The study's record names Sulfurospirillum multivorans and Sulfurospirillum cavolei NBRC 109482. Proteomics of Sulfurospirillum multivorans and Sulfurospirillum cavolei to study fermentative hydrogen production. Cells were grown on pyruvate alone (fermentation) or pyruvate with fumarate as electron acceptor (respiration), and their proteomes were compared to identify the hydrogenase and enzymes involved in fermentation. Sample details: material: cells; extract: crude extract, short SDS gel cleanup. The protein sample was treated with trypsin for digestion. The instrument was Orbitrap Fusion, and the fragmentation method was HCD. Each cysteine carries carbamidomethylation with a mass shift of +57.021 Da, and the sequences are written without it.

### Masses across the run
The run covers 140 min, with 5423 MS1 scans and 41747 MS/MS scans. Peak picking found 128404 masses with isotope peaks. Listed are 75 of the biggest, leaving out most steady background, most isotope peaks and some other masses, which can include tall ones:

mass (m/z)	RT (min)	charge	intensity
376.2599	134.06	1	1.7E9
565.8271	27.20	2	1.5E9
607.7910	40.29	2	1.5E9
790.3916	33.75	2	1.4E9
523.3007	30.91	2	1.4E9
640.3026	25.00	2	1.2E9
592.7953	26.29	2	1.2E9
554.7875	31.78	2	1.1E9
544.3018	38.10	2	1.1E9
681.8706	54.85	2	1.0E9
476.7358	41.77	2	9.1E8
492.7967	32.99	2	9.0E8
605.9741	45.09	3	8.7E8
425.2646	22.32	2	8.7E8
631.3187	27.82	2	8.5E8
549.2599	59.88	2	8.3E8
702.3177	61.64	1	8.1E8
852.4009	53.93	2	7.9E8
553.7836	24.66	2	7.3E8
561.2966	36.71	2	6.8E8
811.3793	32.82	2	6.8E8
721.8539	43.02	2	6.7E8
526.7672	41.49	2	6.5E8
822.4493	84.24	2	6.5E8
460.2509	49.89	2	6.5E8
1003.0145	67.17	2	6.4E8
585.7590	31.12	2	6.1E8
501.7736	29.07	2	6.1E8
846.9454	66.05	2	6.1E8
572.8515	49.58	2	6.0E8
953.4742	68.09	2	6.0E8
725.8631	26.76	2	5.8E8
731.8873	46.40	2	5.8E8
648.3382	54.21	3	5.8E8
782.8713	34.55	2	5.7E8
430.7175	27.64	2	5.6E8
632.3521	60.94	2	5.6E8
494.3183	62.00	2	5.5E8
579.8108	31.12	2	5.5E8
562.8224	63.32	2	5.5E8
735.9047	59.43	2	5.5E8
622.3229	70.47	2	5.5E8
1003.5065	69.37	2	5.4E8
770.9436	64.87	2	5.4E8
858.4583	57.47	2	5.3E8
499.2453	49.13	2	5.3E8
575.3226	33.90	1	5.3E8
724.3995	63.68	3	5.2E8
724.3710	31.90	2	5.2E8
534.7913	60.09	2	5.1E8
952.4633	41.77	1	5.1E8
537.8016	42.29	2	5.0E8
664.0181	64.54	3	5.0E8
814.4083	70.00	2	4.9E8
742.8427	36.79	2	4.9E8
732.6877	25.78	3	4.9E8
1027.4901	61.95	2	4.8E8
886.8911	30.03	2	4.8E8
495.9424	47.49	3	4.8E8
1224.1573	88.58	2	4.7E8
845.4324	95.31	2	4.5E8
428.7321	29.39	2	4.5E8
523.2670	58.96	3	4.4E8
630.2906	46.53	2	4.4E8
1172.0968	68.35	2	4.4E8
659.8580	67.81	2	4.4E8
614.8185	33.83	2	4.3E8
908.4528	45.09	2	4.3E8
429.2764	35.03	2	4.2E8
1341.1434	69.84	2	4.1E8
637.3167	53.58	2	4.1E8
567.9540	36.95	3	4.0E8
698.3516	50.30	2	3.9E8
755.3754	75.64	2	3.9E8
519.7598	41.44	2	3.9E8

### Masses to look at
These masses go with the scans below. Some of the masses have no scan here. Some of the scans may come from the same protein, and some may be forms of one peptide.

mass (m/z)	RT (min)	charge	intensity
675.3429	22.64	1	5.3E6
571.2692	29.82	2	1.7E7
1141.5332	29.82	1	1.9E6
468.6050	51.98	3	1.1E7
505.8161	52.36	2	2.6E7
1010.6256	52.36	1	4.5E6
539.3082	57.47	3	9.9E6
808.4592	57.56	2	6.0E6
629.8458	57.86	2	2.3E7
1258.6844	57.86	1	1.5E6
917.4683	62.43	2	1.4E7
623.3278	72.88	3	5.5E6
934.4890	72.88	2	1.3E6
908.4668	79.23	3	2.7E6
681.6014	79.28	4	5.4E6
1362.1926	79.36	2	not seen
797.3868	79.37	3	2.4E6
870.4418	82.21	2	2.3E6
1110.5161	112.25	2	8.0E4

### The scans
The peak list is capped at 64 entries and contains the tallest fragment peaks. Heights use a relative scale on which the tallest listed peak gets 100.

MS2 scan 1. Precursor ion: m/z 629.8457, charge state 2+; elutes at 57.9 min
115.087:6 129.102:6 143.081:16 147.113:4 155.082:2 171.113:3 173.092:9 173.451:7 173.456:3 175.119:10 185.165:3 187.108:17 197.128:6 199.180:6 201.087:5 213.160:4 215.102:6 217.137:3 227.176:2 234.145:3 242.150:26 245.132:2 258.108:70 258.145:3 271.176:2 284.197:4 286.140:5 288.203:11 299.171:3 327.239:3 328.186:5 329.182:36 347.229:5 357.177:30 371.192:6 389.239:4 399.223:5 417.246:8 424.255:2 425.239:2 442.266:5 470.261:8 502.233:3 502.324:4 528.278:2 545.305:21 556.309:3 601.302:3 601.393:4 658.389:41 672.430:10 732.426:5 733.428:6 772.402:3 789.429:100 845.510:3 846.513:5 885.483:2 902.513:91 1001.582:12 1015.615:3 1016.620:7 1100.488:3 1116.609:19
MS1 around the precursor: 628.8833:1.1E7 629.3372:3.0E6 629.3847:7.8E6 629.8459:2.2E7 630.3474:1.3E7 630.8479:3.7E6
Peptide call: AADVIMLQELR
Conf.: high, 99%
Marked peaks: {"115.087": "a2", "143.081": "b2", "175.119": "y1", "185.165": "VI-CO internal", "187.108": "DV-CO internal", "213.160": "VI internal", "215.102": "DV internal", "217.137": "IM-CO internal", "245.132": "IM internal", "258.108": "b3", "271.176": "y2-NH3", "286.140": "ADV internal", "288.203": "y2", "328.186": "DVI internal", "329.182": "a4", "357.177": "b4", "371.192": "LQE internal", "399.223": "ADVI internal", "417.246": "y3", "442.266": "a5", "470.261": "b5", "502.233": "MLQE internal", "528.278": "y4-NH3", "545.305": "y4", "601.302": "b6", "658.389": "y5", "772.402": "y6-NH3", "789.429": "y6", "885.483": "y7-NH3", "902.513": "y7", "1001.582": "y8", "1116.609": "y9"}
Further peaks fit a co-eluting peptide: GALIGINSAILSK (2+), giving y1 147.113, y2 234.145, b3 242.150, y3 347.229, y7 732.426, y8 845.510, y10 1015.615

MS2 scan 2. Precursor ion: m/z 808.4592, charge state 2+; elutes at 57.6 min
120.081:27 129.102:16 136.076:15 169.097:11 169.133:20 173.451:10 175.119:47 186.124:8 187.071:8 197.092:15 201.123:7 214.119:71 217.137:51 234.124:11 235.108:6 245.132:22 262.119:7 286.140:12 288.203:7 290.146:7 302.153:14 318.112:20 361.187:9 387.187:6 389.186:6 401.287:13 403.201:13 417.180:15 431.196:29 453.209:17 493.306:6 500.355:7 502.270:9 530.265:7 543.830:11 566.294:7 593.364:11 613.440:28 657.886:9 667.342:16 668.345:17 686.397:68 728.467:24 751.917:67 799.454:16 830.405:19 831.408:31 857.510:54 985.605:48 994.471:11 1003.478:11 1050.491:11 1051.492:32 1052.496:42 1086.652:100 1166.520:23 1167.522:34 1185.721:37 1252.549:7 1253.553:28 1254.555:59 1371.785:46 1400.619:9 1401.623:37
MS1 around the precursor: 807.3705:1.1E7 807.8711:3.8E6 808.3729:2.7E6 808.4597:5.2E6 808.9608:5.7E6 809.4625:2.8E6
Peptide call: IMGEVTKEDLVLLR
Conf.: high, 99%
Marked peaks: {"175.119": "y1", "187.071": "GE internal", "201.123": "VT internal", "217.137": "a2", "245.132": "b2", "286.140": "GEV internal", "288.203": "y2", "302.153": "b3", "318.112": "MGE internal", "387.187": "GEVT internal", "401.287": "y3", "403.201": "a4", "417.180": "MGEV internal", "431.196": "b4", "493.306": "y8^2", "500.355": "y4", "502.270": "a5", "530.265": "b5", "543.830": "y9^2", "593.364": "y10^2", "613.440": "y5", "657.886": "y11^2", "686.397": "y12^2", "728.467": "y6", "751.917": "y13^2", "799.454": "precursor-H2O^2", "857.510": "y7", "985.605": "y8", "1003.478": "b9", "1086.652": "y9", "1185.721": "y10", "1371.785": "y12"}
Further peaks fit a co-eluting peptide: VNFSDGYYTIYDR (2+), giving b2 214.119, y2 290.146, b3 361.187, y3 453.209, y4 566.294, y5 667.342, y6 830.405, y8 1050.491, y10 1252.549

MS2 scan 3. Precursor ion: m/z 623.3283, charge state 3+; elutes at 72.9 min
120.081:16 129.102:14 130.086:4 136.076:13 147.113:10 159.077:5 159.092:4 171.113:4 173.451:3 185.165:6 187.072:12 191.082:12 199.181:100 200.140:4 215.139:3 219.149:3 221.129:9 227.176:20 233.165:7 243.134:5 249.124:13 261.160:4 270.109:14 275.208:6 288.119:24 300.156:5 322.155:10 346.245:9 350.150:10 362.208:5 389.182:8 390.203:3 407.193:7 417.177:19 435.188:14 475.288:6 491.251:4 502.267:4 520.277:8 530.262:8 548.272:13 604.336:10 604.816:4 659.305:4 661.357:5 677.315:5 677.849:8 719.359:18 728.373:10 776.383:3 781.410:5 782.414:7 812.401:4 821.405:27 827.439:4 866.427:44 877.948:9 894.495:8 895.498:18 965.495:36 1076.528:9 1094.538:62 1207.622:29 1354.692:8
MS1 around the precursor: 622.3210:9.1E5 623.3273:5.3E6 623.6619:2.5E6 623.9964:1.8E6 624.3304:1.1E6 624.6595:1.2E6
Peptide call: IIGETFIEVFDEEAKK
Conf.: high, 99%
Marked peaks: {"120.081": "F immonium", "129.102": "y1-H2O", "130.086": "y1-NH3", "147.113": "y1", "159.077": "GE-CO internal", "171.113": "IG internal", "187.072": "GE internal", "199.181": "a2", "200.140": "AK internal", "215.139": "IE-CO internal", "221.129": "TF-CO internal", "227.176": "b2", "233.165": "FI-CO internal", "243.134": "IE internal", "249.124": "TF internal", "261.160": "FI internal", "270.109": "GET-H2O internal", "275.208": "y2", "288.119": "GET internal", "300.156": "IGE internal", "346.245": "y3", "362.208": "TFI internal", "390.203": "FIE internal", "435.188": "GETF internal", "475.288": "y4", "491.251": "ETFI internal", "604.336": "y5", "661.357": "b6", "677.849": "y11^2", "719.359": "y6", "728.373": "y12^2", "812.401": "y14-H2O^2", "821.405": "y14^2", "866.427": "y7", "877.948": "y15^2", "965.495": "y8", "1076.528": "y9-H2O", "1094.538": "y9", "1207.622": "y10", "1354.692": "y11"}

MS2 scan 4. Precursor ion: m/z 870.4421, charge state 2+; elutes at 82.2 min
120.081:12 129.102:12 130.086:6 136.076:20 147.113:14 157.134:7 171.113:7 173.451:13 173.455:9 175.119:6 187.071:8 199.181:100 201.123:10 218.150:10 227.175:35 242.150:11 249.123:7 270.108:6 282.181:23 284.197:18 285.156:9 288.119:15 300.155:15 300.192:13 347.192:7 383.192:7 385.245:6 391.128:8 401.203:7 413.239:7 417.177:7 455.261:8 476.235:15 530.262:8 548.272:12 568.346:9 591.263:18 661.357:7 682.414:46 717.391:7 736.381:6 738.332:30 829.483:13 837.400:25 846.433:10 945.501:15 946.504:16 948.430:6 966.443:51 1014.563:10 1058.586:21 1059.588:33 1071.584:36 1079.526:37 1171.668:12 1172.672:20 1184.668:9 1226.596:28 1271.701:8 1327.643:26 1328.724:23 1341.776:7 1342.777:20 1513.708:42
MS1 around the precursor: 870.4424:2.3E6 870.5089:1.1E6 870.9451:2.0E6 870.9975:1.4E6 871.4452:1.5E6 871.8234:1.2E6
Relative to scan 3, this peptide measures about 128.09 Da lighter. Shared peaks include scan 3's b2, b6 and y1. Moved by the same mass: that scan's y3 to 218.150 (y2 here), y4 to 347.192 (y3 here), y5 to 476.235 (y4 here), y6 to 591.263 (y5 here), y7 to 738.332 (y6 here).
Peptide call: IIGETFIEVFDEEAK
Conf.: high, 99%
Marked peaks: {"120.081": "F immonium", "129.102": "y1-H2O", "130.086": "y1-NH3", "147.113": "y1", "171.113": "IG internal", "187.071": "GE internal", "199.181": "a2", "201.123": "y2-NH3", "218.150": "y2", "227.175": "b2", "249.123": "TF internal", "270.108": "GET-H2O internal", "284.197": "b3", "288.119": "GET internal", "300.155": "IGE internal", "347.192": "y3", "385.245": "a4", "401.203": "IGET internal", "413.239": "b4", "476.235": "y4", "591.263": "y5", "661.357": "b6", "738.332": "y6", "837.400": "y7", "948.430": "y8-H2O", "966.443": "y8", "1079.526": "y9", "1226.596": "y10", "1327.643": "y11", "1513.708": "y13"}
Further peaks fit a co-eluting peptide: VSLLGSLGGQFPPDLIK (2+), giving b3 300.192, y6 682.414, y7 829.483, y9 1014.563, b11 1059.588, y10 1071.584, y11 1184.668, y12 1271.701, y13 1328.724

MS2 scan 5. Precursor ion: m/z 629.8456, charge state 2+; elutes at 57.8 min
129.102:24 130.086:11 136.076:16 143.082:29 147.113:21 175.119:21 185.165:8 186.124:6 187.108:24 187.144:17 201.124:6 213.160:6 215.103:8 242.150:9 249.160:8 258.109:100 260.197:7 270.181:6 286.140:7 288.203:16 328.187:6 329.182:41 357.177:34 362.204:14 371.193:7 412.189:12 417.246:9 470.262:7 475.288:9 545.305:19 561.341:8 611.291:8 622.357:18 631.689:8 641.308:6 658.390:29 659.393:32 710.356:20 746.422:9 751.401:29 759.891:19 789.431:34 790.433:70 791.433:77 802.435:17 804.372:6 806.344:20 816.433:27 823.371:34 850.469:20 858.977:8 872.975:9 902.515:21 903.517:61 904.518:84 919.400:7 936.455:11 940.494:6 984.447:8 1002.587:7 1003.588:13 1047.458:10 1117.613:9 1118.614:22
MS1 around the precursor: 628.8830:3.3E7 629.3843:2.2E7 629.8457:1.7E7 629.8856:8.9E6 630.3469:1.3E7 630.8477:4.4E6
Same precursor as scan 1 and at about the same time. The peaks in common include that scan's b5, y1, y2, y3, y4, y5, y6 and y7.
Peptide call: AADVIMLQELR
Conf.: high, 99%
Marked peaks: {"143.082": "b2", "175.119": "y1", "258.109": "b3", "286.140": "ADV internal", "288.203": "y2", "328.187": "DVI internal", "329.182": "a4", "357.177": "b4", "371.193": "LQE internal", "417.246": "y3", "470.262": "b5", "545.305": "y4", "658.390": "y5", "789.431": "y6", "902.515": "y7"}

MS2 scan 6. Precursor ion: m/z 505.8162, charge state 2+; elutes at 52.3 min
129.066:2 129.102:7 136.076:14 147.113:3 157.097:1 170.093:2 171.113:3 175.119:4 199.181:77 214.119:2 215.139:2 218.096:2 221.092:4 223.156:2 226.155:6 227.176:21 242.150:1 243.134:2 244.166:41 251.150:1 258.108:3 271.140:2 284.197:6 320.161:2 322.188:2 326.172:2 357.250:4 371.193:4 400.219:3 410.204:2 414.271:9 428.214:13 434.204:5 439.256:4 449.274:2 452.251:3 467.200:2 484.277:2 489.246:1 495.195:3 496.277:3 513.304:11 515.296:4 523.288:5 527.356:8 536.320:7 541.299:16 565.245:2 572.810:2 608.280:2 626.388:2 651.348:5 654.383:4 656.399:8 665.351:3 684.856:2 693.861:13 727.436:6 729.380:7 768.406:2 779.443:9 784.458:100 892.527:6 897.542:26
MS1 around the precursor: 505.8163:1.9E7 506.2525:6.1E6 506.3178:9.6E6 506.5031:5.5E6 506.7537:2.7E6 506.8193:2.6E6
Peptide call: ILGAELGLPK
Conf.: high, 99%
Marked peaks: {"129.066": "GA internal", "129.102": "y1-H2O", "147.113": "y1", "171.113": "LG internal", "199.181": "a2", "215.139": "EL-CO internal", "226.155": "y2-H2O", "227.176": "b2", "242.150": "LGA internal", "243.134": "EL internal", "244.166": "y2", "258.108": "GAE internal", "284.197": "b3", "357.250": "y3", "371.193": "LGAE internal", "414.271": "y4", "449.274": "y9^2", "484.277": "b5", "527.356": "y5", "626.388": "a7", "654.383": "b7", "656.399": "y6", "727.436": "y7", "784.458": "y8", "897.542": "y9"}

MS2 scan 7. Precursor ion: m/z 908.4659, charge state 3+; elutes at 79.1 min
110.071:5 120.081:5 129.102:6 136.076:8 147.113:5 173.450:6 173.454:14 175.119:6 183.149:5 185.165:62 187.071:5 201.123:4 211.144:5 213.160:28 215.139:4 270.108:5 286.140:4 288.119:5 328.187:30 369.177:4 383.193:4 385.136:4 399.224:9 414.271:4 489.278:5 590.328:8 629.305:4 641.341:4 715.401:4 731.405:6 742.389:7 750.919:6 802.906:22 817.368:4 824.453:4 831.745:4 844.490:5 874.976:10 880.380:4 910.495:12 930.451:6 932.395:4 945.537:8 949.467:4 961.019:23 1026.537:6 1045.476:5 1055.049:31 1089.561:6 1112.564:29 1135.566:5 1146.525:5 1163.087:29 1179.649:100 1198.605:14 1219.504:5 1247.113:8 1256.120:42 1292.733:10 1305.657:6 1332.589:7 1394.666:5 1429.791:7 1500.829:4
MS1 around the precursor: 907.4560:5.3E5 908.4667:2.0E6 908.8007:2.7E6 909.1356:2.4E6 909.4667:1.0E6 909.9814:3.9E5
Peptide call: IVDATDGMTATFAHIPHTILENISR
Conf.: high, 99%
Marked peaks: {"110.071": "H immonium", "120.081": "F immonium", "175.119": "y1", "183.149": "IP-CO internal", "185.165": "a2", "187.071": "DA internal", "201.123": "IS internal", "211.144": "IP internal", "213.160": "b2", "215.139": "TI internal", "270.108": "DAT-H2O internal", "286.140": "VDA internal", "288.119": "DAT internal", "328.187": "b3", "399.224": "b4", "489.278": "y4", "590.328": "y10^2", "715.401": "y12^2", "731.405": "y6", "750.919": "y13^2", "824.453": "y14^2", "844.490": "y7", "874.976": "y15^2", "910.495": "y16^2", "945.537": "y8", "961.019": "y17^2", "1026.537": "y18^2", "1055.049": "y19^2", "1112.564": "y20^2", "1163.087": "y21^2", "1179.649": "y10", "1198.605": "y22^2", "1247.113": "y23-H2O^2", "1256.120": "y23^2", "1292.733": "y11", "1305.657": "y24^2", "1429.791": "y12", "1500.829": "y13"}

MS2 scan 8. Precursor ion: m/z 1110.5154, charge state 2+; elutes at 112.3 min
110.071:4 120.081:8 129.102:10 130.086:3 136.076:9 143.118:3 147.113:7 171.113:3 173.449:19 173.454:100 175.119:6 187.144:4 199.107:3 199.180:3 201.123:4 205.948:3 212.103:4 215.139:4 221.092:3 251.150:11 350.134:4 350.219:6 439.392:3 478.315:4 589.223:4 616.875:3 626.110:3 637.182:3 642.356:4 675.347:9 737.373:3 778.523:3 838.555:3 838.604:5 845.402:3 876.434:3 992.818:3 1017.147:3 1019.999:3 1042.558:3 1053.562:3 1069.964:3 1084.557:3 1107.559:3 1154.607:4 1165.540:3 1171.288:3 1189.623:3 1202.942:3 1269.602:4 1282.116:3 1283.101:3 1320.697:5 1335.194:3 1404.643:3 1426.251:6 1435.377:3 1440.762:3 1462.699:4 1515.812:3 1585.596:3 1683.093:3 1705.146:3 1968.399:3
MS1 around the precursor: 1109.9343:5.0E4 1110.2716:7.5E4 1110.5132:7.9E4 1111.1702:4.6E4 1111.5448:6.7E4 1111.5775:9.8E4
Peptide call: unassigned

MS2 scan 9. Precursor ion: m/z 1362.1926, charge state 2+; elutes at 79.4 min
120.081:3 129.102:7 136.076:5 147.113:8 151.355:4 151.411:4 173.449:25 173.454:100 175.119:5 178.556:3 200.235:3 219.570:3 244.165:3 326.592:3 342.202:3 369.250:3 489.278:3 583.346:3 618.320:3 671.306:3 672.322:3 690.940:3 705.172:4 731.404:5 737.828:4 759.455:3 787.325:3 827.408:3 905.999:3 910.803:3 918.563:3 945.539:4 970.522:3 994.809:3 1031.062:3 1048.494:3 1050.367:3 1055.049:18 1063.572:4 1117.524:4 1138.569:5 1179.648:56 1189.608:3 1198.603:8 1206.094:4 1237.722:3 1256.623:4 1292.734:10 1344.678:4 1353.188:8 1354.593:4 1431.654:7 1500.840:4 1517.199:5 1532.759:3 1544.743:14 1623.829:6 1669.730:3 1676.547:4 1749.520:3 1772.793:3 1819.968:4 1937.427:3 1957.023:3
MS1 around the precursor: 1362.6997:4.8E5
The same neutral mass as scan 7, at another charge and at about the same time. Recurring here: scan 7's y4, y6, y8, y10, y11, y13, y19^2 and y22^2.
Peptide call: IVDATDGMTATFAHIPHTILENISR
Conf.: high, 99%
Marked peaks: {"120.081": "F immonium", "175.119": "y1", "489.278": "y4", "618.320": "y5", "672.322": "b7", "731.404": "y6", "945.539": "y8", "1055.049": "y19^2", "1179.648": "y10", "1189.608": "y22-H2O^2", "1198.603": "y22^2", "1292.734": "y11", "1353.188": "precursor-H2O^2", "1431.654": "b14", "1500.840": "y13", "1544.743": "b15", "1819.968": "y16"}

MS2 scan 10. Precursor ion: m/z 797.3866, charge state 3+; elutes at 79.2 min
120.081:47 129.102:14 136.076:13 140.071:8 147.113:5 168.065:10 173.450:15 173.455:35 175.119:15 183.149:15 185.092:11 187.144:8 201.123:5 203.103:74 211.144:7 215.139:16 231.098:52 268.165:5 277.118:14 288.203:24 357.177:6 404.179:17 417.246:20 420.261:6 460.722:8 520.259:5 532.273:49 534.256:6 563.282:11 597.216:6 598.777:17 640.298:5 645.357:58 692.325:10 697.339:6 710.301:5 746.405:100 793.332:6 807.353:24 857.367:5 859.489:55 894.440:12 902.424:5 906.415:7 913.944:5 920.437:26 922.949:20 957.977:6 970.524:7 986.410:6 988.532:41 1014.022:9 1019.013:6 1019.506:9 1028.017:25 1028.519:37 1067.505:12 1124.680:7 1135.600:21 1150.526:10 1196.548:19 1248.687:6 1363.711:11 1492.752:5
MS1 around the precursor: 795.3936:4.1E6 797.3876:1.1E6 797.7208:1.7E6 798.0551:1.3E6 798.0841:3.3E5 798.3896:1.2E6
Peptide call: SLSLDAYAQYKTMEEGGGKWR
Conf.: very low, 35%
Other candidates: something unlisted - medium, 65%
Marked peaks: {"136.076": "Y immonium", "175.119": "y1", "201.123": "b2", "902.424": "y15^2", "1150.526": "y10"}

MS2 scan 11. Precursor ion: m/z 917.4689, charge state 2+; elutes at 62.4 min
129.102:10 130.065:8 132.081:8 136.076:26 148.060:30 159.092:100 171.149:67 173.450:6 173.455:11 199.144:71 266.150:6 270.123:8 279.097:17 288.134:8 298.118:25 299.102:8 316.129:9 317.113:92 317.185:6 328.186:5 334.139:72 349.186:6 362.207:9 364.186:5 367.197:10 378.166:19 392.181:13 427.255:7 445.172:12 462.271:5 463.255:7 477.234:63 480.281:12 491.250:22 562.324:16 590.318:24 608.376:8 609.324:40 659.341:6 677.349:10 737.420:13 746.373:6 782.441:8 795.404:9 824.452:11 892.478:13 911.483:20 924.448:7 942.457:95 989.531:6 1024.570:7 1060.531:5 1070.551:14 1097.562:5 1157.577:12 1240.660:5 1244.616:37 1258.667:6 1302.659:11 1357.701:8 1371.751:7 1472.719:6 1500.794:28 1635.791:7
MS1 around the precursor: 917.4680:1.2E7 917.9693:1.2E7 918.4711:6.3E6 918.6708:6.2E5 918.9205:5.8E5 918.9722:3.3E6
Peptide call: VVYDISSKPPATIEWE
Conf.: high, 99%
Marked peaks: {"136.076": "Y immonium", "148.060": "y1", "159.092": "W immonium", "171.149": "a2", "199.144": "b2", "266.150": "PPA internal", "279.097": "YD internal", "316.129": "y2-H2O", "334.139": "y2", "362.207": "b3", "367.197": "PPAT internal", "378.166": "VYD internal", "392.181": "YDI internal", "445.172": "y3-H2O", "477.234": "b4", "480.281": "PPATI internal", "491.250": "VYDI internal", "562.324": "a5", "590.318": "b5", "609.324": "PPATIE internal", "659.341": "b6-H2O", "677.349": "b6", "746.373": "b7-H2O", "892.478": "b8", "924.448": "y8-H2O", "942.457": "y8", "989.531": "b9", "1070.551": "y9", "1157.577": "y10", "1240.660": "b12-H2O", "1244.616": "y11", "1258.667": "b12", "1357.701": "y12", "1371.751": "b13", "1472.719": "y13", "1500.794": "b14", "1635.791": "y14"}

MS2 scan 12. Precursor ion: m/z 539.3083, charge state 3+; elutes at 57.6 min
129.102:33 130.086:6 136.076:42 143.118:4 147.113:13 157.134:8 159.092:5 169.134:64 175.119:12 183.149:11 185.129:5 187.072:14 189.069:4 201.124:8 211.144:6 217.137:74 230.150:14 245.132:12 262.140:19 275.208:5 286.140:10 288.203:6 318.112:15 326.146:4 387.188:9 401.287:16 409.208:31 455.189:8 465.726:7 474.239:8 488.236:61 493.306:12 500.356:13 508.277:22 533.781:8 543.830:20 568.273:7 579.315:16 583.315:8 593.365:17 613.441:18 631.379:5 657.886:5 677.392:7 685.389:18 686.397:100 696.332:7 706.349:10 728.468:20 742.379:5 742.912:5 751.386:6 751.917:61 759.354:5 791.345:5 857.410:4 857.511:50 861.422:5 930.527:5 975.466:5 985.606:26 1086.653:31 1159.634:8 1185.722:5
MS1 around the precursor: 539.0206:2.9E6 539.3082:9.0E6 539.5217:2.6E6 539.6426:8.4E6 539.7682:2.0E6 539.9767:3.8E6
The same neutral mass as scan 2, at another charge and at about the same time. Shared peaks include that scan's y8^2, y9, y9^2, y10, y10^2, y11^2, y12^2 and y13^2.
Peptide call: IMGEVTKEDLVLLR
Conf.: high, 99%
Marked peaks: {"175.119": "y1", "187.072": "GE internal", "189.069": "MG internal", "201.124": "VT internal", "217.137": "a2", "230.150": "TK internal", "245.132": "b2", "286.140": "GEV internal", "288.203": "y2", "318.112": "MGE internal", "387.188": "GEVT internal", "401.287": "y3", "493.306": "y8^2", "500.356": "y4", "543.830": "y9^2", "593.365": "y10^2", "613.441": "y5", "657.886": "y11^2", "677.392": "y12-H2O^2", "686.397": "y12^2", "728.468": "y6", "742.379": "b7-NH3", "742.912": "y13-H2O^2", "751.917": "y13^2", "857.511": "y7", "985.606": "y8", "1086.653": "y9", "1185.722": "y10"}
Further peaks fit a co-eluting peptide: TSHEIQKIEVMDYAVFDK (4+), giving y1 147.113, y2 262.140, b3 326.146, y3 409.208, b4 455.189, y4 508.277, b5 568.273, y5 579.315, b6 696.332, y7 857.410

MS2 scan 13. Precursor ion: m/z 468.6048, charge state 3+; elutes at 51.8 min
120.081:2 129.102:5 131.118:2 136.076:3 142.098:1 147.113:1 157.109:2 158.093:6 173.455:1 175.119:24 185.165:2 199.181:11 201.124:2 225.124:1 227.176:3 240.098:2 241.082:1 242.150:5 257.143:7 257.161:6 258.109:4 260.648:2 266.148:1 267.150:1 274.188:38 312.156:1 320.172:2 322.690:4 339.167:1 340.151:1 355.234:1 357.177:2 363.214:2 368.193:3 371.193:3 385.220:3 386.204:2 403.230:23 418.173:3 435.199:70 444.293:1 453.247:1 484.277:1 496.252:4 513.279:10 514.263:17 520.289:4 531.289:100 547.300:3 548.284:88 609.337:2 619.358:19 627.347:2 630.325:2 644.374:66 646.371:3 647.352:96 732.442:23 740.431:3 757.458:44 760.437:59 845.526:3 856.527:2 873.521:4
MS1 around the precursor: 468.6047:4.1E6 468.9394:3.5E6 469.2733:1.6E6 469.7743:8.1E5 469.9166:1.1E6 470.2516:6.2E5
Peptide call: VIRM[Oxidation]MLLELNR
Conf.: very low, 25%
Other candidates: something unlisted - medium, 75%
Marked peaks: {"157.109": "y1-H2O", "158.093": "y1-NH3", "175.119": "y1", "185.165": "a2", "257.143": "y4-H2O^2", "266.148": "y4^2", "322.690": "y5^2", "339.167": "ELN-H2O internal", "357.177": "ELN internal", "385.220": "y3-NH3", "513.279": "y4-H2O", "514.263": "y4-NH3", "531.289": "y4", "627.347": "y5-NH3", "644.374": "y5", "740.431": "y6-NH3", "757.458": "y6"}

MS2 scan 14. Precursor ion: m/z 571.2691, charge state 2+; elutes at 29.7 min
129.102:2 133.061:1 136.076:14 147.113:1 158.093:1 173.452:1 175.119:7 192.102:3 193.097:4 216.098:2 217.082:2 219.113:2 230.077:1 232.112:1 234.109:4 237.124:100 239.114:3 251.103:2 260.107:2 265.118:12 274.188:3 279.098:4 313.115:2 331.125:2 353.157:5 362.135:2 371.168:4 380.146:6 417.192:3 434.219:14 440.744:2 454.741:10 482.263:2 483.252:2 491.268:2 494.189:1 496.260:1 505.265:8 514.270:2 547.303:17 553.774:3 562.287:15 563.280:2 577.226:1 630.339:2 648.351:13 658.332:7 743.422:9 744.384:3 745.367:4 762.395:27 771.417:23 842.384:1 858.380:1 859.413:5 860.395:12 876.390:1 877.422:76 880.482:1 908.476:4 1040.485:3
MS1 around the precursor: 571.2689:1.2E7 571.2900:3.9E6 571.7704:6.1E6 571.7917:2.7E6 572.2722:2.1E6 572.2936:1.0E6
Peptide call: TYDNTICVR
Conf.: high, 99%
Marked peaks: {"136.076": "Y immonium", "158.093": "y1-NH3", "175.119": "y1", "216.098": "NT internal", "230.077": "DN internal", "232.112": "CV-CO internal", "237.124": "a2", "251.103": "YD-CO internal", "260.107": "CV internal", "265.118": "b2", "274.188": "y2", "279.098": "YD internal", "313.115": "DNT-H2O internal", "331.125": "DNT internal", "362.135": "b3-H2O", "380.146": "b3", "417.192": "y3-NH3", "434.219": "y3", "494.189": "b4", "547.303": "y4", "577.226": "b5-H2O", "630.339": "y5-H2O", "648.351": "y5", "744.384": "y6-H2O", "745.367": "y6-NH3", "762.395": "y6", "859.413": "y7-H2O", "860.395": "y7-NH3", "877.422": "y7", "1040.485": "y8"}

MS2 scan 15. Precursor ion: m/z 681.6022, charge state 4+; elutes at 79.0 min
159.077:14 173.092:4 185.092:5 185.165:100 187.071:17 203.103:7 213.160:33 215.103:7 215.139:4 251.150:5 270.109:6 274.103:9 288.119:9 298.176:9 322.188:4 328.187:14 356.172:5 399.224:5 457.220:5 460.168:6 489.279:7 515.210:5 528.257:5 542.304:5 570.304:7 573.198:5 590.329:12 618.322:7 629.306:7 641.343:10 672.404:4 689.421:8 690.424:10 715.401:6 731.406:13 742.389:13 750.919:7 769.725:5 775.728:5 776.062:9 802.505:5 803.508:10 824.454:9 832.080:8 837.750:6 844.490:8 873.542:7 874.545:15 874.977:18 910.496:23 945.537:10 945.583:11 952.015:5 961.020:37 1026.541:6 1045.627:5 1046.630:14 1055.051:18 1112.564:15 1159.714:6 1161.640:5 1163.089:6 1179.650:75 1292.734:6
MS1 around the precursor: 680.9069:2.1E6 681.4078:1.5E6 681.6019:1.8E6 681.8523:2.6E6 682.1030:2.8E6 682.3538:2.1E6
The same neutral mass as scan 7, in a different charge state and at about the same time. Shared peaks include scan 7's y14^2, y15^2, y16^2, y17^2, y18^2, y19^2, y20^2 and y21^2.
Peptide call: IVDATDGMTATFAHIPHTILENISR
Conf.: high, 99%
Marked peaks: {"159.077": "DA-CO internal", "173.092": "AT internal", "185.165": "a2", "187.071": "DA internal", "213.160": "b2", "215.103": "VD internal", "215.139": "TI internal", "251.150": "HI internal", "270.109": "DAT-H2O internal", "274.103": "TDG internal", "288.119": "DAT internal", "322.188": "AHI internal", "328.187": "b3", "356.172": "FAH internal", "399.224": "b4", "457.220": "TFAH internal", "489.279": "y4", "590.329": "y10^2", "618.322": "y5", "715.401": "y12^2", "731.406": "y6", "750.919": "y13^2", "775.728": "y21^3", "776.062": "y21^3 M+1", "824.454": "y14^2", "837.750": "y23^3", "844.490": "y7", "874.977": "y15^2", "910.496": "y16^2", "945.537": "y8", "952.015": "y17-H2O^2", "961.020": "y17^2", "1026.541": "y18^2", "1055.051": "y19^2", "1112.564": "y20^2", "1161.640": "y10-H2O", "1163.089": "y21^2", "1179.650": "y10", "1292.734": "y11"}

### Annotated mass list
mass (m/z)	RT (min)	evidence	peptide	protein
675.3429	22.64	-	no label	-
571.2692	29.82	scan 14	TYDNTICVR	guaA
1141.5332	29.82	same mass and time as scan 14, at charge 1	TYDNTICVR	guaA
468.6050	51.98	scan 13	VIRM[Oxidation]MLLELNR (only a guess)	-
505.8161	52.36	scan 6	ILGAELGLPK	guaA
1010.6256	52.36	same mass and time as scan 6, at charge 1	ILGAELGLPK	guaA
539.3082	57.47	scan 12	IMGEVTKEDLVLLR	guaA
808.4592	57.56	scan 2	IMGEVTKEDLVLLR	guaA
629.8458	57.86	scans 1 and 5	AADVIMLQELR	guaA
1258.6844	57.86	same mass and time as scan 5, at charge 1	AADVIMLQELR	guaA
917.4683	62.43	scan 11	VVYDISSKPPATIEWE	guaA
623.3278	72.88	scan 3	IIGETFIEVFDEEAKK	guaA
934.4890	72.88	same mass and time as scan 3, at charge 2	IIGETFIEVFDEEAKK	guaA
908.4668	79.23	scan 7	IVDATDGMTATFAHIPHTILENISR	guaA
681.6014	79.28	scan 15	IVDATDGMTATFAHIPHTILENISR	guaA
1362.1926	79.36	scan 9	IVDATDGMTATFAHIPHTILENISR	guaA
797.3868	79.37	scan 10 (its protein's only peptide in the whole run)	SLSLDAYAQYKTMEEGGGKWR (only a guess)	phnW, if the peptide is right (rests on one peptide)
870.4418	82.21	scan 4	IIGETFIEVFDEEAK	guaA
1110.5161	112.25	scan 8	no label	-

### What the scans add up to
- Scans 1, 2, 3, 4, 5, 6, 7, 9, 11, 12, 14 and 15: 8 peptides of GMP synthase [glutamine-hydrolyzing] (guaA, A0AA86AM51). These scans cover residues 297-312, 372-381, 398-422, 451-484 and 496-511 of its 511 residues.